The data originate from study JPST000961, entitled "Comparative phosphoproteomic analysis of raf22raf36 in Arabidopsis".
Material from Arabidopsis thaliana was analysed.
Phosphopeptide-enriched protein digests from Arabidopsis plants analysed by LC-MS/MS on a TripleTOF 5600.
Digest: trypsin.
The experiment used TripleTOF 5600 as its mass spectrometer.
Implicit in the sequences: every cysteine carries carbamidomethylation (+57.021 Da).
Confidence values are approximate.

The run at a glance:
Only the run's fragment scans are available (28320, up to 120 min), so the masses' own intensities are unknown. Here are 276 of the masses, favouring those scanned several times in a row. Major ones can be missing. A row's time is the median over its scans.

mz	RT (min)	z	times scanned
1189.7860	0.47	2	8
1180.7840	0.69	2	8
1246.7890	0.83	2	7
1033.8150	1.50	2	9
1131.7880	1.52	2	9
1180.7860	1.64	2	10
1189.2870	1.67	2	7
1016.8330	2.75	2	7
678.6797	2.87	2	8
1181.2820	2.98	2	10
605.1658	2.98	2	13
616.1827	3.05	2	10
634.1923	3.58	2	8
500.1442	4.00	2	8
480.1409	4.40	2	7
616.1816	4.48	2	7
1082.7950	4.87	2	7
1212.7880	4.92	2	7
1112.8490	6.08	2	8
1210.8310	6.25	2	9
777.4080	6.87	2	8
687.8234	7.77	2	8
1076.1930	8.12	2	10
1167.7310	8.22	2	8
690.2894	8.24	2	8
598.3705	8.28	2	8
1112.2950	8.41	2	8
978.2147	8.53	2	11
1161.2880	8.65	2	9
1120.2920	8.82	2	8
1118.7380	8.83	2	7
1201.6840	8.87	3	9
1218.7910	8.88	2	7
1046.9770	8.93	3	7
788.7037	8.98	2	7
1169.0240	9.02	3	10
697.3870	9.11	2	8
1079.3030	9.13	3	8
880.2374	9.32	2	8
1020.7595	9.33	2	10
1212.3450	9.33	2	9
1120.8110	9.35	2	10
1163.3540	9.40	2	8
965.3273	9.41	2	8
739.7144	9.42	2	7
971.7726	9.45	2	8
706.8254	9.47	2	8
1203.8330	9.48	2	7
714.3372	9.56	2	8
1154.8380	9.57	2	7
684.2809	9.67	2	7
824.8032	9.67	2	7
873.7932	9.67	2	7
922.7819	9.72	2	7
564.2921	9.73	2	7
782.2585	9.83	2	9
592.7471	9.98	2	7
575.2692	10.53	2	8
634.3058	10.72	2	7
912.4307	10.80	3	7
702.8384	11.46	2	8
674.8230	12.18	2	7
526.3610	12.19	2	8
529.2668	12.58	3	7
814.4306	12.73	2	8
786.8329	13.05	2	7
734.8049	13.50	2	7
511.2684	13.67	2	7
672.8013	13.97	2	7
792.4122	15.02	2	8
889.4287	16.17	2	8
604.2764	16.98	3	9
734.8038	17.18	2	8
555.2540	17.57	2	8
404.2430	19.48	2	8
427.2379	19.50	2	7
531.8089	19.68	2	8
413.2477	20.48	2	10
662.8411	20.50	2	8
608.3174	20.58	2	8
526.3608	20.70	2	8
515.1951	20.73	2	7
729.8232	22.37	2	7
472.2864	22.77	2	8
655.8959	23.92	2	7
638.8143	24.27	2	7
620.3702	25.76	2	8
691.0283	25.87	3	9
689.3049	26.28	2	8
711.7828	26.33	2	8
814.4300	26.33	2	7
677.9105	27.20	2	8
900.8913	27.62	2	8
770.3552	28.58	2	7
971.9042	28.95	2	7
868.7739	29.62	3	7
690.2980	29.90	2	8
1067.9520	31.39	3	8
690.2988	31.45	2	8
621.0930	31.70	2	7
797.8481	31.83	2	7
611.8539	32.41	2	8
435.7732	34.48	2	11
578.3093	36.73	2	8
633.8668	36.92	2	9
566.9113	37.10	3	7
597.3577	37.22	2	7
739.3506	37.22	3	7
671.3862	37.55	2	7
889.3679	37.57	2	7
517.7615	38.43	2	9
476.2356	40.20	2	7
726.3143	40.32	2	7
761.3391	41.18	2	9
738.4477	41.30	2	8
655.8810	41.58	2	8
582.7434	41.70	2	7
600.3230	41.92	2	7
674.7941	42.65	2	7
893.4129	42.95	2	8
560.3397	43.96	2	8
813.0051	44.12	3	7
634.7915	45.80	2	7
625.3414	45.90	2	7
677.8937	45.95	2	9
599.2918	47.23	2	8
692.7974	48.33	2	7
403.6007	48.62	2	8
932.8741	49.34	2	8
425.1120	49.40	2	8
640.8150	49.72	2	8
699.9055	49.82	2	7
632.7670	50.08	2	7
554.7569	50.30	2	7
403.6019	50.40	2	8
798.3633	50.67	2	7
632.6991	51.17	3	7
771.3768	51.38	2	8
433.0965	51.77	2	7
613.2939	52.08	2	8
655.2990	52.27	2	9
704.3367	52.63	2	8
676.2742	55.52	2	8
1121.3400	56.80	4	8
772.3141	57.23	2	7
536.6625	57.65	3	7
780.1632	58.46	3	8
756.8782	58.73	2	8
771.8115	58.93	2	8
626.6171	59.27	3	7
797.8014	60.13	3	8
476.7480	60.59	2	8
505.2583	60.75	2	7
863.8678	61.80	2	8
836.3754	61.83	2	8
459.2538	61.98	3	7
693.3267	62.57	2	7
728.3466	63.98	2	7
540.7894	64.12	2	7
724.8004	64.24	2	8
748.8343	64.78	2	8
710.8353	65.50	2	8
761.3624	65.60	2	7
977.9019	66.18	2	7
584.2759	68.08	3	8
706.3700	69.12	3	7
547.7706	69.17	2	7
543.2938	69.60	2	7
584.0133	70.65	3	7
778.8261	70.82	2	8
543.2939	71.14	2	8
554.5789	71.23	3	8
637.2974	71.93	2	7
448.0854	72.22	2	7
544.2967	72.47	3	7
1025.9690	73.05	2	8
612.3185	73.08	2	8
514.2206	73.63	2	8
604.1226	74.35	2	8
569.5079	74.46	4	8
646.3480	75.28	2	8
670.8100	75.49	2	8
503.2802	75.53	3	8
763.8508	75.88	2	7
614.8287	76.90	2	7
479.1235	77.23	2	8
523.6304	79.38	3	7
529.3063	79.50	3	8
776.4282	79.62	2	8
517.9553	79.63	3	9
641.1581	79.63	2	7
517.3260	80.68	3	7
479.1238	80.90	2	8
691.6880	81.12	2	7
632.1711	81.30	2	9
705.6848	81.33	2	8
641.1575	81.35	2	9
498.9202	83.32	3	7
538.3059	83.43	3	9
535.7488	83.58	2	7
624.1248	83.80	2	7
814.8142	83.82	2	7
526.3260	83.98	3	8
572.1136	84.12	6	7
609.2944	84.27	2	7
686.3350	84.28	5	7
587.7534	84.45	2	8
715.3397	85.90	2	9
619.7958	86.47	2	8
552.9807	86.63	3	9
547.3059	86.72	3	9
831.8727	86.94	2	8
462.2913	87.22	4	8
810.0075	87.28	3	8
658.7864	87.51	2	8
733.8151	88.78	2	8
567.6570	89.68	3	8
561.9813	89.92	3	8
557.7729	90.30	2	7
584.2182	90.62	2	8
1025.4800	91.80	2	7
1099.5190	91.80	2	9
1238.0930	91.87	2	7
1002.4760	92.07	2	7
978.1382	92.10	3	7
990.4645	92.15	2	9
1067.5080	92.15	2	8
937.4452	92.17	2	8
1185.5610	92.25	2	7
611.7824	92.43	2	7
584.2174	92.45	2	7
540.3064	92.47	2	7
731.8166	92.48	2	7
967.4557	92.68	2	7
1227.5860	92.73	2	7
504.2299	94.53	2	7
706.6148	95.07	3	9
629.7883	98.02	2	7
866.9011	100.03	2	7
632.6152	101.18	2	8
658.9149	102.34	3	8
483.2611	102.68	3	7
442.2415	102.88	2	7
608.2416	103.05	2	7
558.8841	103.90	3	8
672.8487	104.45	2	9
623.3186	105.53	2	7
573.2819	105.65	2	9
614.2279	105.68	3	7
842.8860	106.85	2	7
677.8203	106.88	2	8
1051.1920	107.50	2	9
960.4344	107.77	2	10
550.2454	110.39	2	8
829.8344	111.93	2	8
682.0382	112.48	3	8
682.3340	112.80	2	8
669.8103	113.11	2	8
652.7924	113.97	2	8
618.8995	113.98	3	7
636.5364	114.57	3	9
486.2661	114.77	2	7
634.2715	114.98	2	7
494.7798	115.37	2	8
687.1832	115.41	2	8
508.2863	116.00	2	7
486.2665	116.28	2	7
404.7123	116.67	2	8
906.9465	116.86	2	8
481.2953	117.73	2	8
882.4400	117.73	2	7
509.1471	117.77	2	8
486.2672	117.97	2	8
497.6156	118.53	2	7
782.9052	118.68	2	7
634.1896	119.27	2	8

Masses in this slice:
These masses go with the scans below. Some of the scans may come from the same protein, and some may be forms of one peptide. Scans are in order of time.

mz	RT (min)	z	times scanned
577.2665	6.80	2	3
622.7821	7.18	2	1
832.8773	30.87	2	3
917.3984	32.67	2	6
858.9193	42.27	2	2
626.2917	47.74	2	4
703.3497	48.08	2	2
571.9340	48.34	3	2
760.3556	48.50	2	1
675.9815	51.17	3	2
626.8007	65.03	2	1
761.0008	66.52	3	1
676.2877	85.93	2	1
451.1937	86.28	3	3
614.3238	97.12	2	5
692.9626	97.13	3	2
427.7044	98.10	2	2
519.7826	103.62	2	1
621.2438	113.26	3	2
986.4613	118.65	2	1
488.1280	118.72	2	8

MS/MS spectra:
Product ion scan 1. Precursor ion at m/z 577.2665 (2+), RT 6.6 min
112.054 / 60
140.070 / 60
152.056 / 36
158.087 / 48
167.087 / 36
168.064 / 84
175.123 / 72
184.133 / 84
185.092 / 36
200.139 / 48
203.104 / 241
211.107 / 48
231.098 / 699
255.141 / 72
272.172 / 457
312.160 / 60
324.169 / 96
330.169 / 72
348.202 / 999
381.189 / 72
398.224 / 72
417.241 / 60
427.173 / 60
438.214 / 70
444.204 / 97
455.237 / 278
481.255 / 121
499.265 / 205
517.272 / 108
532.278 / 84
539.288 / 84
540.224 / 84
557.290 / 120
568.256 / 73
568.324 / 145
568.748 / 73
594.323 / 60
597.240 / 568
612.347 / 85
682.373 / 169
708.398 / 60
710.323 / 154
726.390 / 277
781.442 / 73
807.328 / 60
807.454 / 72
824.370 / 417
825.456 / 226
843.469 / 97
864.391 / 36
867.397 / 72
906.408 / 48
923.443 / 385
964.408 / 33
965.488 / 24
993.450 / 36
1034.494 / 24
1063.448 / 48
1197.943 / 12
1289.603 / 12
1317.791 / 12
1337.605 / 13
Peptide: TEVNLGTS(+79.97)PR 0.95
Ions assigned:
mz,ion
231.098,b(2)
597.240,y(5)
272.172,y(2)
824.370,y(7)
923.443,y(8)
726.390,y(7)-H3PO4
203.104,a(2)
825.456,y(8)-H3PO4
499.265,y(5)-H3PO4
710.323,y(6)
557.290,b(5)
444.204,b(4)
612.347,y(6)-H3PO4
539.288,b(5)-H2O
540.224,y(4)
568.256,prec-H2O++
568.748,prec-NH3++
255.141,y(2)-NH3
330.169,b(3)
312.160,b(3)-H2O
807.328,y(7)-NH3
906.408,y(8)-NH3

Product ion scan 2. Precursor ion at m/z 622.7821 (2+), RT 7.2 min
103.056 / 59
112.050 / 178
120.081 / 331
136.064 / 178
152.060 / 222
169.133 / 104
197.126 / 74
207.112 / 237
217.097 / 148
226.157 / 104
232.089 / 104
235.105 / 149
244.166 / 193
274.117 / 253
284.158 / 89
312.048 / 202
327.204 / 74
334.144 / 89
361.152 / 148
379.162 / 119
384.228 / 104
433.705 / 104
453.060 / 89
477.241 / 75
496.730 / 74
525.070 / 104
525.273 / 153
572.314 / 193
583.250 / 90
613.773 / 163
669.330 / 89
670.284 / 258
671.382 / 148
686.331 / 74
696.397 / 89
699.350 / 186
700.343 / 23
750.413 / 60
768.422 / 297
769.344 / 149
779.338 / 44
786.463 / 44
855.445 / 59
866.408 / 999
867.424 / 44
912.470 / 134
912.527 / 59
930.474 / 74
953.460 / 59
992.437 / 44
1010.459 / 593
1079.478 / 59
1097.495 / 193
Peptide: FSGSPVSTGT(+79.97)PK 0.98
Ions assigned:
mz,ion
866.408,y(8)
1010.459,y(10)
120.081,Imm-F
768.422,y(8)-H3PO4
670.284,y(6)
274.117,b(3)-H2O
207.112,a(2)
244.166,y(2)
1097.495,y(11)
613.773,prec-H2O++
235.105,b(2)
769.344,y(7)
217.097,b(2)-H2O
361.152,b(4)-H2O
671.382,y(7)-H3PO4
912.470,y(10)-H3PO4
379.162,b(4)
226.157,y(2)-H2O
384.228,y(4)-H3PO4
433.705,y(8)++
583.250,y(5)
327.204,y(3)-H3PO4
496.730,y(10)-H2O++
1079.478,y(11)-H2O
992.437,y(10)-H2O

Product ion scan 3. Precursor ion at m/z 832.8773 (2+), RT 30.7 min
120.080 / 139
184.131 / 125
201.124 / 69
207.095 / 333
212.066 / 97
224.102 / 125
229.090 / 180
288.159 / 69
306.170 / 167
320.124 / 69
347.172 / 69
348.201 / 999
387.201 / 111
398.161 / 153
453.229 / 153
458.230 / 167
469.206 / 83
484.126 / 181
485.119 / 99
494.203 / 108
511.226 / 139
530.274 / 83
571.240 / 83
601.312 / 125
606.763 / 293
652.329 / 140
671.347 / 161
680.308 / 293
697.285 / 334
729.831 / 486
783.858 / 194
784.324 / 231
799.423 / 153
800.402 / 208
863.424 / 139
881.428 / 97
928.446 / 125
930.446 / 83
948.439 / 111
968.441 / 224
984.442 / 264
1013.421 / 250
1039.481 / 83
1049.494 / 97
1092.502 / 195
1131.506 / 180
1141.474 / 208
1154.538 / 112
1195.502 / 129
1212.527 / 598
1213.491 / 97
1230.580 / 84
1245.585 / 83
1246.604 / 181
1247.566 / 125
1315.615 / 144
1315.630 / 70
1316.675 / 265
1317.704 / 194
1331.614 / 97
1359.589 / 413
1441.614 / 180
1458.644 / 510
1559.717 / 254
Peptide: NNPNADASTQQAFVTS 0.99
Ions assigned:
mz,ion
1212.527,b(12)
1458.644,b(14)
1359.589,b(13)
697.285,b(7)
207.095,y(2)
1559.717,b(15)
1013.421,b(10)
784.324,b(8)
1141.474,b(11)
229.090,b(2)
1441.614,b(14)-NH3
306.170,y(3)
453.229,y(4)
652.329,y(6)
120.080,Imm-F
511.226,b(5)
863.424,y(8)-H2O
1195.502,b(12)-NH3
1154.538,y(11)
494.203,b(5)-NH3
212.066,b(2)-NH3
881.428,y(8)
469.206,internal PNADA
201.124,internal VT
288.159,y(3)-H2O
347.172,internal QAF

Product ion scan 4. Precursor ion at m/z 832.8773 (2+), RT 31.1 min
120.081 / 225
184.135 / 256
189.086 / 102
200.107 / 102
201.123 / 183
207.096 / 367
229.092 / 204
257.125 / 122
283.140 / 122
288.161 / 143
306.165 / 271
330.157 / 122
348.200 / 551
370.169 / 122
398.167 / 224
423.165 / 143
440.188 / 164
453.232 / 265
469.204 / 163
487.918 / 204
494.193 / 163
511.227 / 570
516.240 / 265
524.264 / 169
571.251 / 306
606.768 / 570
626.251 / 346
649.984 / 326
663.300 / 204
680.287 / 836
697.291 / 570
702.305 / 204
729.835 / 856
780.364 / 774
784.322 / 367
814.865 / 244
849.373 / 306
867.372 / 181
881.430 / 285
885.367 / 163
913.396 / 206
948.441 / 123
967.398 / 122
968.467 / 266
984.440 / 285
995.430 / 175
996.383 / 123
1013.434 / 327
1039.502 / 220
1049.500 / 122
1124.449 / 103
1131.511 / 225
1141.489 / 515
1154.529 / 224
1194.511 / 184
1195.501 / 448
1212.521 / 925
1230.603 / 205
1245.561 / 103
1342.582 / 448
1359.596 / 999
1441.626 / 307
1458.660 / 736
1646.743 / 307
Same precursor as scan 3 and at about the same time. Recurring here: scan 3's b(12), b(13), b(14), y(2), y(3), y(4), y(8) and y(11).
Peptide: NNPNADASTQQAFVTS 0.99
Ions assigned:
mz,ion
1359.596,b(13)
1212.521,b(12)
1458.660,b(14)
511.227,b(5)
697.291,b(7)
1141.489,b(11)
1195.501,b(12)-NH3
1342.582,b(13)-NH3
207.096,y(2)
784.322,b(8)
626.251,b(6)
1013.434,b(10)
1441.626,b(14)-NH3
881.430,y(8)
306.165,y(3)
968.467,y(9)
453.232,y(4)
120.081,Imm-F
398.167,internal PNAD
1154.529,y(11)
1039.502,y(10)
229.092,b(2)
1194.511,b(12)-H2O
201.123,internal VT
867.372,b(9)-H2O
995.430,b(10)-H2O
524.264,y(5)
440.188,b(4)
469.204,internal PNADA
494.193,b(5)-NH3
885.367,b(9)
288.161,y(3)-H2O
423.165,b(4)-NH3
996.383,b(10)-NH3
257.125,internal QQ
283.140,internal PNA
1124.449,b(11)-NH3
189.086,y(2)-H2O

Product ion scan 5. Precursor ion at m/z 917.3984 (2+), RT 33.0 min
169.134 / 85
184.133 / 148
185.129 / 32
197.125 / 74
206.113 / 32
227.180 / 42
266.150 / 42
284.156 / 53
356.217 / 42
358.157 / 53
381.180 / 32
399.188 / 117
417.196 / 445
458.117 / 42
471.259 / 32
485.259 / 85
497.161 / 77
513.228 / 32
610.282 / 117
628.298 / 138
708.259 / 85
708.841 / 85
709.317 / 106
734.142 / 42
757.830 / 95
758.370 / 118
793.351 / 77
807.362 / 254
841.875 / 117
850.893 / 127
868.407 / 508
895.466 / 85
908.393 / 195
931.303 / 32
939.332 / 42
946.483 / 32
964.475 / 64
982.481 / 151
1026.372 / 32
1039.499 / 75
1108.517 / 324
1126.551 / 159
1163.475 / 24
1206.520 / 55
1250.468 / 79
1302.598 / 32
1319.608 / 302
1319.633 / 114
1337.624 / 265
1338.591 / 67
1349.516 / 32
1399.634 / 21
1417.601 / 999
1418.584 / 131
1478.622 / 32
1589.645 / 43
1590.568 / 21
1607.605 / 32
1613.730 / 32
Peptide: LIEEVSHSSGS(+79.97)PNPVSD 0.99
Ions assigned:
mz,ion
1417.601,b(13)
868.407,prec-H3PO4++
417.196,y(4)
1108.517,b(11)-H3PO4
807.362,b(15)++
908.393,prec-H2O++
982.481,b(9)
628.298,y(6)
850.893,b(16)++
758.370,b(15)-H3PO4++
399.188,y(4)-H2O
610.282,y(6)-H2O
841.875,b(16)-H2O++
1319.633,b(13)-H3PO4
709.317,b(13)++
757.830,b(14)++
708.841,b(14)-H3PO4++
895.466,b(8)
485.259,b(4)
1250.468,y(12)
1039.499,b(10)
964.475,b(9)-H2O
1206.520,b(11)
227.180,b(2)
356.217,b(3)
939.332,y(9)
513.228,y(5)-H2O
1026.372,y(10)
1349.516,y(13)
1607.605,y(15)
1613.730,b(15)
1590.568,y(15)-NH3

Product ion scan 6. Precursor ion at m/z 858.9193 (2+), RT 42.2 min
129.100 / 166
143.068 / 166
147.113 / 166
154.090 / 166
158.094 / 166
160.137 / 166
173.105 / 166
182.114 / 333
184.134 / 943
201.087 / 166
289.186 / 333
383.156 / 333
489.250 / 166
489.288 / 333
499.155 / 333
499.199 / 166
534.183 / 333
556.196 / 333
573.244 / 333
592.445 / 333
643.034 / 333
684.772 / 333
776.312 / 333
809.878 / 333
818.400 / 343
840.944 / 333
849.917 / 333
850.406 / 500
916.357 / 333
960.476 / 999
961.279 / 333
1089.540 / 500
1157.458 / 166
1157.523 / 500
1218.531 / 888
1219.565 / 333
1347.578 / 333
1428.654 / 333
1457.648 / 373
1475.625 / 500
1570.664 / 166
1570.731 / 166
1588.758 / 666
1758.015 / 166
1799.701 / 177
Peptide: KLQEEEAAEEAAEAAK 0.99
Ions assigned:
mz,ion
960.476,y(10)
1218.531,y(12)
1588.758,y(15)
850.406,prec-NH3++
1157.523,b(10)
1475.625,y(14)
1457.648,y(14)-H2O
818.400,y(8)
289.186,y(3)
849.917,prec-H2O++
1347.578,y(13)
1428.654,b(13)
147.113,y(1)
201.087,internal EA
1570.731,b(15)

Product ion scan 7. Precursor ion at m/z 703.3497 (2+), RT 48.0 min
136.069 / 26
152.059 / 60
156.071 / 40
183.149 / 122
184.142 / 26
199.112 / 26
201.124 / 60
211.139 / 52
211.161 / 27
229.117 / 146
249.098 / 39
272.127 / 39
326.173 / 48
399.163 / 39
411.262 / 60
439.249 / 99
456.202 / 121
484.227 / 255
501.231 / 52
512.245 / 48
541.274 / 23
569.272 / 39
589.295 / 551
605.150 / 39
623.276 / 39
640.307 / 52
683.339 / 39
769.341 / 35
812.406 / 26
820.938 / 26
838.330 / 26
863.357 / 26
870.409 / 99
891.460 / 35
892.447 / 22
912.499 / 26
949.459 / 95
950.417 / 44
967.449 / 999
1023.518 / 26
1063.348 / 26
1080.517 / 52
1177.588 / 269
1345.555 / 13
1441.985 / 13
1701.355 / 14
Peptide: VEPLPTEQLNEH 0.99
Ions assigned:
mz,ion
967.449,y(8)
589.295,y(10)++
1177.588,y(10)
484.227,y(8)++
229.117,b(2)
439.249,b(4)
870.409,y(7)
201.124,a(2)
411.262,a(4)
640.307,y(5)
1080.517,y(9)
326.173,b(3)
512.245,y(4)
950.417,y(8)-NH3
623.276,y(5)-NH3
399.163,y(3)
683.339,internal PTEQLN
769.341,y(6)

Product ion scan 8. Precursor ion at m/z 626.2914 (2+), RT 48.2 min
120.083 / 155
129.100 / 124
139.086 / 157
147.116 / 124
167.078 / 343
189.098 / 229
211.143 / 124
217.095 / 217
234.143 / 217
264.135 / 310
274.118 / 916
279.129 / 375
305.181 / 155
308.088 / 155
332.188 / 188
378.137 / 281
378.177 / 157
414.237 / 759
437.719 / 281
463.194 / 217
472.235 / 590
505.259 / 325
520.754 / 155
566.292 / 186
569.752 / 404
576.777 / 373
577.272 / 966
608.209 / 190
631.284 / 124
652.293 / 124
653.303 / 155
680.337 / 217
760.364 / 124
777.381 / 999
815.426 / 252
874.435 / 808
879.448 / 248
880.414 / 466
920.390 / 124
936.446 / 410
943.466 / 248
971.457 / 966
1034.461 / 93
Peptide: IPS(+79.97)PPNSFNAK 0.99
Ions assigned:
mz,ion
777.381,y(7)
874.435,y(8)
472.235,y(9)-H3PO4++
936.446,b(9)-H3PO4
569.752,y(10)++
378.137,b(3)
437.719,y(8)++
943.466,y(9)-H3PO4
463.194,internal NSFN
680.337,y(6)
332.188,y(3)
566.292,y(5)
120.083,Imm-F
520.754,y(10)-H3PO4++
129.100,y(1)-H2O
147.116,y(1)
211.143,b(2)
631.284,internal PNSFNA
760.364,y(7)-NH3
920.390,b(8)

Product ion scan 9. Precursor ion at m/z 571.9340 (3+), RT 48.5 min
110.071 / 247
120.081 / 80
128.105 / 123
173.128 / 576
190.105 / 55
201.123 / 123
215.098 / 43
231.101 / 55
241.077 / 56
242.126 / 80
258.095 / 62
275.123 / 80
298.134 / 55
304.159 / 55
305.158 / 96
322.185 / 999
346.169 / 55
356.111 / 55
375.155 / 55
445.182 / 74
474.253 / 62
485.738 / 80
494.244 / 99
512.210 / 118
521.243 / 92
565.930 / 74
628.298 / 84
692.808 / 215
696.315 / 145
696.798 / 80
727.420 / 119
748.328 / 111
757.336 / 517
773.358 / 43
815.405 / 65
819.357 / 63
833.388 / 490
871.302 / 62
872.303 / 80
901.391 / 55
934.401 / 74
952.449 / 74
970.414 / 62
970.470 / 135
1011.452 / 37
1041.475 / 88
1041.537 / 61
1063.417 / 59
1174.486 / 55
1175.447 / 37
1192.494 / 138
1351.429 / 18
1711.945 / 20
Peptide: SLEEDVAHHTTGDFR 0.99
Ions assigned:
mz,ion
322.185,y(2)
173.128,a(2)
757.336,y(13)++
833.388,y(7)
110.071,Imm-H
692.808,y(12)++
201.123,b(2)
748.328,y(13)-H2O++
494.244,y(4)
305.158,y(2)-NH3
521.243,y(9)++
1041.475,y(9)
628.298,y(11)++
120.081,Imm-F
275.123,internal HH
485.738,y(8)++
696.798,b(13)++
565.930,prec-H2O+++
952.449,y(8)-H2O

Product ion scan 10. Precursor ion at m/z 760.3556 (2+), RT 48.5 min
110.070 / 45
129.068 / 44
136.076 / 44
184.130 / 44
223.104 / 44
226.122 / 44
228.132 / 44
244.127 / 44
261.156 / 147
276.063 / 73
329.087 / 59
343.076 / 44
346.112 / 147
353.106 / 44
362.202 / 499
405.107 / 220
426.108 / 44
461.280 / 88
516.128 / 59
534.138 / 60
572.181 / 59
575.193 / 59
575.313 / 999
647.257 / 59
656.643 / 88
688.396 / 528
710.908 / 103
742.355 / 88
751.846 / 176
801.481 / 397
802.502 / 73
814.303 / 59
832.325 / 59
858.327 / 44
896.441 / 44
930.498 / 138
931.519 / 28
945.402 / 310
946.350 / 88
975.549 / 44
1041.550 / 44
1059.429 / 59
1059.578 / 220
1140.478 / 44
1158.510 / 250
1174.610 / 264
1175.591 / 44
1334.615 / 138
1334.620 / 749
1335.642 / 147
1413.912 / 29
Peptide: GQCDEELINVTNK 0.99
Ions assigned:
mz,ion
575.313,y(5)
1334.620,y(11)
688.396,y(6)
362.202,y(3)
801.481,y(7)
945.402,b(8)
1174.610,y(10)
1158.510,b(10)
405.107,internal CDE
1059.578,y(9)
751.846,prec-NH3++
261.156,y(2)
346.112,b(3)
461.280,y(4)
276.063,internal CD
329.087,b(3)-NH3
572.181,b(5)-H2O
814.303,b(7)-H2O
832.325,b(7)
1059.429,b(9)
228.132,internal IN
244.127,y(2)-NH3
1041.550,y(9)-H2O
1140.478,b(10)-H2O

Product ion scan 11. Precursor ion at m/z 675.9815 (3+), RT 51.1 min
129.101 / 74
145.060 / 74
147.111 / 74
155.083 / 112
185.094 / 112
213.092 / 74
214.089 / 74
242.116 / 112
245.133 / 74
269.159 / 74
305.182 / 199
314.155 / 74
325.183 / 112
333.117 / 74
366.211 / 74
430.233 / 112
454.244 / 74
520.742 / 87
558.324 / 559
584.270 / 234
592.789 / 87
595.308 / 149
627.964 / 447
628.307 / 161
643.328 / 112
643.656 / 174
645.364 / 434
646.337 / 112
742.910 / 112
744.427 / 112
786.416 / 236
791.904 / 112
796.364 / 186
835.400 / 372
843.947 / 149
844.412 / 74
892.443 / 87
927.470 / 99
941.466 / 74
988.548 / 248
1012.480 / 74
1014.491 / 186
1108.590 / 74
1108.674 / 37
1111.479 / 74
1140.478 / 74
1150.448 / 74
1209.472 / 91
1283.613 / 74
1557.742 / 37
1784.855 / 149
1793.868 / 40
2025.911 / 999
Peptide: SGPDSDGRVS(+79.97)PFVSPGVASK 0.95
Ions assigned:
mz,ion
558.324,y(6)
627.964,y(18)+++
645.364,y(7)
835.400,y(16)++
988.548,y(10)
786.416,y(16)-H3PO4++
305.182,y(3)
1784.855,y(17)
242.116,b(3)
643.328,prec-H3PO4+++
742.910,y(15)-H3PO4++
744.427,y(8)
892.443,y(18)-H3PO4++
129.101,y(1)-H2O
145.060,b(2)
147.111,y(1)
1283.613,b(13)-H3PO4

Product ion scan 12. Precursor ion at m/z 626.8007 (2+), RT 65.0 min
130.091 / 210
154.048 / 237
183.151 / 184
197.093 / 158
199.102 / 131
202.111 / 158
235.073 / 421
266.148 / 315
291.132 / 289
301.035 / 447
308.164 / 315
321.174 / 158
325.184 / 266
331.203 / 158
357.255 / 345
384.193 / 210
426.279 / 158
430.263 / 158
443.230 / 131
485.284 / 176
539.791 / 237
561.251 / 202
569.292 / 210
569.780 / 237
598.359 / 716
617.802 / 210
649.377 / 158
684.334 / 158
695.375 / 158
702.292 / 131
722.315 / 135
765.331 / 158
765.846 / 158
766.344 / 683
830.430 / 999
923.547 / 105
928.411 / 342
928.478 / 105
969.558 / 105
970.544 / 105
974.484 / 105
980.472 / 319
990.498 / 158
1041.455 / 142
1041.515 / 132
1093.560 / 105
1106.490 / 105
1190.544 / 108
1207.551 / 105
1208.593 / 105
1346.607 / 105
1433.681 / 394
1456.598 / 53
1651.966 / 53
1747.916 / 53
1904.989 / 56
Peptide: NPIYS(+79.97)PGSPIK 0.95
Ions assigned:
mz,ion
830.430,y(8)-H3PO4
598.359,y(6)
357.255,y(3)
928.411,y(8)
308.164,b(3)-NH3
325.184,b(3)
569.780,y(10)++
617.802,prec-H2O++
426.279,y(4)-H2O
1041.515,y(9)
1106.490,b(10)

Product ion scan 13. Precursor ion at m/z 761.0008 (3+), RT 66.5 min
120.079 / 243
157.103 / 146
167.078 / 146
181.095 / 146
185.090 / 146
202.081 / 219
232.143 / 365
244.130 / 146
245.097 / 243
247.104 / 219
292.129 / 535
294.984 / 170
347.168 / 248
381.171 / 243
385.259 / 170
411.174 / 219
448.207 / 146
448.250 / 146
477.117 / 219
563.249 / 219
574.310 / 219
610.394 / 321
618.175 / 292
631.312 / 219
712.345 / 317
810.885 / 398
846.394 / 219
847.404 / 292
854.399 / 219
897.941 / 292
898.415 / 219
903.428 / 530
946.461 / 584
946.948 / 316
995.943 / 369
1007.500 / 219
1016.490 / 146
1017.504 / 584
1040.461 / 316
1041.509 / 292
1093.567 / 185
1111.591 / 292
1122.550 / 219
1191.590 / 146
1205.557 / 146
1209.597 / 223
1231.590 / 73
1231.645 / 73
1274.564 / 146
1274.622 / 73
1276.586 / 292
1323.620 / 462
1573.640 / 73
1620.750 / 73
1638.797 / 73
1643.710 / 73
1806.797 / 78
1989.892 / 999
Peptide: SGFPSSPSVDS(+79.97)LHGASNGVADGR 0.55; else SGFPSSPS(+79.97)VDSLHGASNGVADGR 0.35
Positional isomers that this scan does not fully resolve.
Ions assigned (best match):
mz,ion
1989.892,y(20)
946.461,y(20)-H3PO4++
292.129,b(3)
903.428,y(10)
810.885,y(17)-H3PO4++
232.143,y(2)
347.168,y(3)
120.079,Imm-F
563.249,b(6)
846.394,b(9)
854.399,y(18)-H3PO4++
1620.750,y(17)-H3PO4

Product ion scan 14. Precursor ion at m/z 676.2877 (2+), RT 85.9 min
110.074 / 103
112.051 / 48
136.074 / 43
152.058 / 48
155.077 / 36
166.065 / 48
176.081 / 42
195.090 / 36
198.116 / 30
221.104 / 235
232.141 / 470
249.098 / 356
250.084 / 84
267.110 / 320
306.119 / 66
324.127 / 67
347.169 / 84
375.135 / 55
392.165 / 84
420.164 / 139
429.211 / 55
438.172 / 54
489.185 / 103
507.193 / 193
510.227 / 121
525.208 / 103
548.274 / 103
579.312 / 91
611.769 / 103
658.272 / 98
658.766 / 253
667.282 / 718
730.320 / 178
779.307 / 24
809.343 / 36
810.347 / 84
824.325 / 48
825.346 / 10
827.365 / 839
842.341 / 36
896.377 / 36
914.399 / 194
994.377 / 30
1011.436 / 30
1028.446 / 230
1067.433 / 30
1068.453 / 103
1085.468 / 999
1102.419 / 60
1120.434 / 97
Peptide: EHGNSPGYYDGR 0.99
Ions assigned:
mz,ion
1085.468,y(10)
827.365,y(7)
667.282,prec-H2O++
232.141,y(2)
249.098,b(2)-H2O
267.110,b(2)
1028.446,y(9)
914.399,y(8)
507.193,b(5)-H2O
730.320,y(6)
420.164,b(4)-H2O
510.227,y(4)
1068.453,y(10)-NH3
110.074,Imm-H
525.208,b(5)
611.769,y(11)++
1120.434,b(10)
347.169,y(3)
810.347,y(7)-NH3
324.127,b(3)
306.119,b(3)-H2O
1102.419,b(10)-H2O
438.172,b(4)
824.325,b(8)-H2O
136.074,Imm-Y
809.343,y(7)-H2O
842.341,b(8)
896.377,y(8)-H2O
1011.436,y(9)-NH3

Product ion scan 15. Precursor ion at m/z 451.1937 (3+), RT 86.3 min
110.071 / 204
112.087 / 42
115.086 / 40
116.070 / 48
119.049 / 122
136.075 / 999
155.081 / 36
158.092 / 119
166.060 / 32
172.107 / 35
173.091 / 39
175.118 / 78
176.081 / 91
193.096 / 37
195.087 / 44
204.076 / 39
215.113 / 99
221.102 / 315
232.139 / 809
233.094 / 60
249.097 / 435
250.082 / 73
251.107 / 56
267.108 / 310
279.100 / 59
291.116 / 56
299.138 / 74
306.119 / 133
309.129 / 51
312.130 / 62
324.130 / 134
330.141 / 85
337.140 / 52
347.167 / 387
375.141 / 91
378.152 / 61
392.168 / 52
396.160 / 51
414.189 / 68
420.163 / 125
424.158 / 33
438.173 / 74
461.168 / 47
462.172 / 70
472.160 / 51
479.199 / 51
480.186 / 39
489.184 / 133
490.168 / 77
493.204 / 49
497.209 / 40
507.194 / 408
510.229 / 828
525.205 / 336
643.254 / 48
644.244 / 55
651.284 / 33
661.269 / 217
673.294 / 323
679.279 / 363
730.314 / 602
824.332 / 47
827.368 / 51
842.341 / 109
The same neutral mass as scan 14, at another charge and at about the same time. Recurring here: that scan's b(4), b(5), b(8), y(2), y(3), y(4), y(6) and y(7).
Peptide: EHGNSPGYYDGR 0.99
Ions assigned:
mz,ion
136.075,Imm-Y
510.229,y(4)
232.139,y(2)
730.314,y(6)
249.097,b(2)-H2O
507.194,b(5)-H2O
347.167,y(3)
679.279,b(7)
525.205,b(5)
673.294,y(5)
267.108,b(2)
661.269,b(7)-H2O
110.071,Imm-H
324.130,b(3)
306.119,b(3)-H2O
420.163,b(4)-H2O
158.092,y(1)-NH3
842.341,b(8)
215.113,y(2)-NH3
330.141,y(3)-NH3
175.118,y(1)
438.173,b(4)
414.189,y(7)++
279.100,internal YD
396.160,internal HGNS
827.368,y(7)
309.129,internal HGN
493.204,y(4)-NH3
824.332,b(8)-H2O
195.087,internal HG
112.087,Imm-R-NH3
497.209,a(5)
155.081,internal PG
651.284,a(7)

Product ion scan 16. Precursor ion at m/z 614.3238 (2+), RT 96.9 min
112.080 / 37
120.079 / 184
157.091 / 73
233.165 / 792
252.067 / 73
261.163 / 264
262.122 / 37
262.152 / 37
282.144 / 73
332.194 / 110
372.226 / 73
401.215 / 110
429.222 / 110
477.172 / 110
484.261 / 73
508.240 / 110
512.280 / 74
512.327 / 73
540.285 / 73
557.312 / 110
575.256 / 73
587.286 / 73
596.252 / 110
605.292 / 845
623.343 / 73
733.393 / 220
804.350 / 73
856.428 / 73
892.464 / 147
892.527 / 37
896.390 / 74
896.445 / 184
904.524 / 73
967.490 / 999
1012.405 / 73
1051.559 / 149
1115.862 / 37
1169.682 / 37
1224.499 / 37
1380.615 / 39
Peptide: FIAYKPPSFTG 0.99
Ions assigned:
mz,ion
967.490,y(9)
605.292,y(6)
233.165,a(2)
261.163,b(2)
733.393,y(7)
896.445,y(8)
120.079,Imm-F
1051.559,b(9)
508.240,y(5)
332.194,b(3)
282.144,internal PPS
587.286,y(6)-H2O
623.343,b(5)

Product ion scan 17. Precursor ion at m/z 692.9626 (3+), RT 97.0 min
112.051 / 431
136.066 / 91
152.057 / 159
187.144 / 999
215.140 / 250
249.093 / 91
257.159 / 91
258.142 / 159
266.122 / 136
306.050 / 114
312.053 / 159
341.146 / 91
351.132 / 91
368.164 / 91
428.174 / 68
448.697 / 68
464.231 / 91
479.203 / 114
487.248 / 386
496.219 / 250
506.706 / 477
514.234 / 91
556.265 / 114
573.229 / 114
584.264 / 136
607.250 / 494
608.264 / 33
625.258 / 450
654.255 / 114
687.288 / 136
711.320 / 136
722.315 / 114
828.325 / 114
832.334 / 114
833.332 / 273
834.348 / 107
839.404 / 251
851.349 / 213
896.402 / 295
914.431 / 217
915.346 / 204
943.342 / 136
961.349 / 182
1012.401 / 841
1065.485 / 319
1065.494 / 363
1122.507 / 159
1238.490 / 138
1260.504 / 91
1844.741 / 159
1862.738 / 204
Peptide: TLETEHQPEPSSSS(+79.97)PDQK 0.85
Ions assigned:
mz,ion
187.144,a(2)
1012.401,y(9)
506.706,y(9)++
487.248,y(4)
1065.485,b(9)
839.404,b(7)
215.140,b(2)
496.219,internal TEHQ
914.431,y(9)-H3PO4
915.346,y(8)
1862.738,y(16)
258.142,y(2)-NH3
1844.741,y(16)-H2O
1238.490,y(11)
687.288,prec-NH3+++
711.320,b(6)
556.265,b(5)-H2O
654.255,y(5)
828.325,y(7)
341.146,internal PDQ

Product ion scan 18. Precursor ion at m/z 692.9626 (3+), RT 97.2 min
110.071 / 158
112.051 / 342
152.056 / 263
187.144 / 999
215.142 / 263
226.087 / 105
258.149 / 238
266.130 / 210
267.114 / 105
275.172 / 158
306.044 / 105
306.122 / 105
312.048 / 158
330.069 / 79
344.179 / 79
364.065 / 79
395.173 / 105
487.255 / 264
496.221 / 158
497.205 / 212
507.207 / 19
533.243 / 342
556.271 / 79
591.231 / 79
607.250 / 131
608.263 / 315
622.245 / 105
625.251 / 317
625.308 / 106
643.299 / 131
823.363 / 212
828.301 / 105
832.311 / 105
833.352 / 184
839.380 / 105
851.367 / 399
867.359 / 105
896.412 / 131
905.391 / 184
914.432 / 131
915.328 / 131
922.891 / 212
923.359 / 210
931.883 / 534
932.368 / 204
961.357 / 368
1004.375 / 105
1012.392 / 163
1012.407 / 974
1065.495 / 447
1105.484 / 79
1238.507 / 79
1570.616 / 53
The same precursor as scan 17 and at about the same time. Recurring here: that scan's b(2), b(9), y(4), y(8), y(9) and y(11).
Peptide: TLETEHQPEPSSSS(+79.97)PDQK 0.90
Ions assigned:
mz,ion
187.144,a(2)
931.883,y(16)++
1065.495,b(9)
533.243,b(9)++
487.255,y(4)
215.142,b(2)
258.149,y(2)-NH3
923.359,y(16)-NH3++
1012.392,y(9)
110.071,Imm-H
275.172,y(2)
643.299,y(6)-H3PO4
914.432,y(9)-H3PO4
915.328,y(8)
828.301,y(7)
839.380,b(7)
867.359,y(15)++
344.179,b(3)
556.271,b(5)-H2O
1238.507,y(11)

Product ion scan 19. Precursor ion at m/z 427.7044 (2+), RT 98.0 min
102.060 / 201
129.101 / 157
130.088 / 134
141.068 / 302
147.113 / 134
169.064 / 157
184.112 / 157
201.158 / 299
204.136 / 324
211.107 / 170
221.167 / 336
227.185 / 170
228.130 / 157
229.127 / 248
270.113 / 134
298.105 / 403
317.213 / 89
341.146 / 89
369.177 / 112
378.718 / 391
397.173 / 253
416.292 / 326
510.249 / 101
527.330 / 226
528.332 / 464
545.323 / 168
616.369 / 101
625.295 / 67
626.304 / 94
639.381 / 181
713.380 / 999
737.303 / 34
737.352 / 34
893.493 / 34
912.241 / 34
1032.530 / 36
Peptide: AS(+79.97)AEVLGK 0.99
Ions assigned:
mz,ion
378.718,prec-H3PO4++
416.292,y(4)
204.136,y(2)
141.068,b(2)-H3PO4
545.323,y(5)
129.101,y(1)-H2O
130.088,y(1)-NH3
147.113,y(1)
616.369,y(6)
317.213,y(3)
341.146,b(4)-H3PO4

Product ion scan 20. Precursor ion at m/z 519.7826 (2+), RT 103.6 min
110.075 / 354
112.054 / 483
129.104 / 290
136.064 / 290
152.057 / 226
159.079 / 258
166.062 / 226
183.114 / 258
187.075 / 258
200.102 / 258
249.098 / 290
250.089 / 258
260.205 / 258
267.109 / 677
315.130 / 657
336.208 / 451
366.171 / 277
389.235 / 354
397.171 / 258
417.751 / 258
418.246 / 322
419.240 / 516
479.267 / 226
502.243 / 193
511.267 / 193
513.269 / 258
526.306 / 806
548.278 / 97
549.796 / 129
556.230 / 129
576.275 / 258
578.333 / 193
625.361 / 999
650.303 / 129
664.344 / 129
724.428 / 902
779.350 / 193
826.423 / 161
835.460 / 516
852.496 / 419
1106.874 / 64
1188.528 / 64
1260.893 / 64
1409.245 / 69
Peptide: DAQVVHELK 0.99
Ions assigned:
mz,ion
625.361,y(5)
724.428,y(6)
526.306,y(4)
267.109,internal HE
315.130,b(3)
835.460,y(7)-NH3
852.496,y(7)
389.235,y(3)
129.104,y(1)-H2O
249.098,internal HE-H2O
159.079,a(2)
200.102,internal AQ
397.171,b(4)-NH3
417.751,y(7)-H2O++
513.269,b(5)
511.267,prec-NH3++

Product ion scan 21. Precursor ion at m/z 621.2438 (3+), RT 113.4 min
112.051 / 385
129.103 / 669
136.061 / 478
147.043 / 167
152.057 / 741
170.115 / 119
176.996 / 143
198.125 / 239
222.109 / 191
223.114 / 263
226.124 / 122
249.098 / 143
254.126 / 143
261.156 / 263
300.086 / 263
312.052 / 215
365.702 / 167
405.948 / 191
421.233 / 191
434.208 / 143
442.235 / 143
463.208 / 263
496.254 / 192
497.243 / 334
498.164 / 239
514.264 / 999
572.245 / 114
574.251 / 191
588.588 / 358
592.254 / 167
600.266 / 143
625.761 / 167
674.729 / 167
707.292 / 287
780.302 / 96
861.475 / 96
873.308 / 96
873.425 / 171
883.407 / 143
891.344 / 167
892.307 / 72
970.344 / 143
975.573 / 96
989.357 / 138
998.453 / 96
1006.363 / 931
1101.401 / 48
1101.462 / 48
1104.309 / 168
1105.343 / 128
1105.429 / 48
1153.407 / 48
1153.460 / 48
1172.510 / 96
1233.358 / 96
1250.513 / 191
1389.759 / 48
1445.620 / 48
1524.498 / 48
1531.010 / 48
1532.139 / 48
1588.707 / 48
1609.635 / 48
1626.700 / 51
Peptide: SSKPNPFDS(+79.97)DDESDNK 0.99
Ions assigned:
mz,ion
514.264,b(5)
1006.363,y(9)-H3PO4
129.103,y(1)-H2O
588.588,prec-H3PO4+++
497.243,b(5)-NH3
707.292,y(6)
261.156,y(2)
463.208,y(4)
496.254,b(5)-H2O
574.251,y(5)-H2O
873.425,b(8)
891.344,y(8)-H3PO4
592.254,y(5)
674.729,y(11)++
1153.407,y(10)-H3PO4

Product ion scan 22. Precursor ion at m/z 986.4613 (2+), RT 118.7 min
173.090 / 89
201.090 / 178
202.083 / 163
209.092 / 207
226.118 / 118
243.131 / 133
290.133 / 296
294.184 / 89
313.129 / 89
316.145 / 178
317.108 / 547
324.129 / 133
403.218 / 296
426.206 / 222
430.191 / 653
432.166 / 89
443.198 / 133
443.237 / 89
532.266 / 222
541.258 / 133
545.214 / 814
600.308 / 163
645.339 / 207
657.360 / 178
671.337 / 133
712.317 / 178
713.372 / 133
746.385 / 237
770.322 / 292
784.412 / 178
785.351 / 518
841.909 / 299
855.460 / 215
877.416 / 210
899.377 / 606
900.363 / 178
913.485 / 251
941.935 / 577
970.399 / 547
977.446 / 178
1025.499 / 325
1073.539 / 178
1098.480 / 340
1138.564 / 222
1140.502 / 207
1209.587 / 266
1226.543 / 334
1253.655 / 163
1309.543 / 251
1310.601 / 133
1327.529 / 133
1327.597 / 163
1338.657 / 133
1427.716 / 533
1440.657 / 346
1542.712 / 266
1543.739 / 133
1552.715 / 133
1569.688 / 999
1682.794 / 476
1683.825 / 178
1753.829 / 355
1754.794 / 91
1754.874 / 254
Peptide: NSDIDPQEAQQTLEIAEA 0.99
Ions assigned:
mz,ion
1569.688,b(14)
545.214,b(5)
430.191,b(4)
899.377,b(8)
317.108,b(3)
970.399,b(9)
1427.716,y(13)
1682.794,b(15)
1753.829,b(16)
1440.657,b(13)
1098.480,b(10)
1226.543,b(11)
290.133,y(3)
403.218,y(4)
770.322,b(7)
1542.712,y(14)
1309.543,b(12)-H2O
746.385,y(7)
532.266,y(5)
645.339,y(6)
201.090,y(2)-H2O
977.446,prec-H2O++
1073.539,y(10)
1327.597,b(12)
202.083,b(2)
226.118,internal PQ

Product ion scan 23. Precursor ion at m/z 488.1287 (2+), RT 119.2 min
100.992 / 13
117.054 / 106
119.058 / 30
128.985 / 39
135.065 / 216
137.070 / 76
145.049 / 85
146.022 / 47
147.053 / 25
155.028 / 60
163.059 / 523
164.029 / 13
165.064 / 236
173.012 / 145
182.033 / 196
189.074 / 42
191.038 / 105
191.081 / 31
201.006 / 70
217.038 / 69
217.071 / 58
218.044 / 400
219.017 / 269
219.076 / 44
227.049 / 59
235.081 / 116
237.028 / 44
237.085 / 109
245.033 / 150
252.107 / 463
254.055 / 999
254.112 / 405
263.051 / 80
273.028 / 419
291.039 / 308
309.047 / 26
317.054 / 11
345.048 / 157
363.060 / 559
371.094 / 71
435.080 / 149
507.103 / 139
Peptide: no confident match

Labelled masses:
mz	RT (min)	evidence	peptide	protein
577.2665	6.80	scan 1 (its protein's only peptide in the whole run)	TEVNLGTS(+79.97)PR	LUH (rests on one peptide)
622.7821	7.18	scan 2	FSGSPVSTGT(+79.97)PK	WEB1
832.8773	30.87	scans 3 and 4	NNPNADASTQQAFVTS	GLL23
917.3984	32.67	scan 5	LIEEVSHSSGS(+79.97)PNPVSD	At3g02880
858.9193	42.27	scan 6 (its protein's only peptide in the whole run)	KLQEEEAAEEAAEAAK	RPL29 (rests on one peptide)
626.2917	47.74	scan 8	IPS(+79.97)PPNSFNAK	SIS8
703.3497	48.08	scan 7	VEPLPTEQLNEH	Similarity to ribosomal protein 30S subunit (Q9FLV3)
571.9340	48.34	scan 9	SLEEDVAHHTTGDFR	ANN1
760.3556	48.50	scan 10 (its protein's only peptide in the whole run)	GQCDEELINVTNK	CHC1 (or a close relative) (rests on one peptide)
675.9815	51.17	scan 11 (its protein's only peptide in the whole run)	SGPDSDGRVS(+79.97)PFVSPGVASK	Flocculation protein (DUF1296) (Q0WUY5) (rests on one peptide)
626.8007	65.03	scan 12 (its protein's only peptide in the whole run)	NPIYS(+79.97)PGSPIK	Trafficking protein particle complex subunit (A0A384KVJ5) (rests on one peptide)
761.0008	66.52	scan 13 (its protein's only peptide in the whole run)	SGFPSSPSVDS(+79.97)LHGASNGVADGR (site uncertain)	VPS33 (rests on one peptide)
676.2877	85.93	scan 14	EHGNSPGYYDGR	RBCS-1A
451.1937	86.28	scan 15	EHGNSPGYYDGR	RBCS-1A
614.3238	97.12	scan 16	FIAYKPPSFTG	RBCS-1A
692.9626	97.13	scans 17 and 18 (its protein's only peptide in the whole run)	TLETEHQPEPSSSS(+79.97)PDQK	At5g13200 (rests on one peptide)
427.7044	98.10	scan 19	AS(+79.97)AEVLGK	At3g02880 (or a close relative)
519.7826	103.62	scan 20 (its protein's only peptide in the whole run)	DAQVVHELK	PKP2 (rests on one peptide)
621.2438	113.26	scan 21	SSKPNPFDS(+79.97)DDESDNK	SNAP33
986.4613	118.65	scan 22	NSDIDPQEAQQTLEIAEA	atpE
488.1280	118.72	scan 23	not assigned	-

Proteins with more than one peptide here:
- Scans 5 and 19: 2 peptides of Probable inactive receptor kinase At3g02880 (At3g02880, Q9M8T0). These scans cover residues 346-353 and 611-627 of its 627 residues. 1 of the peptides could also come from a close relative.
- Scans 14, 15 and 16: 2 peptides of Ribulose bisphosphate carboxylase small subunit 1A, chloroplastic (RBCS-1A, P10795). These scans cover residues 109-120 and 170-180 of its 180 residues.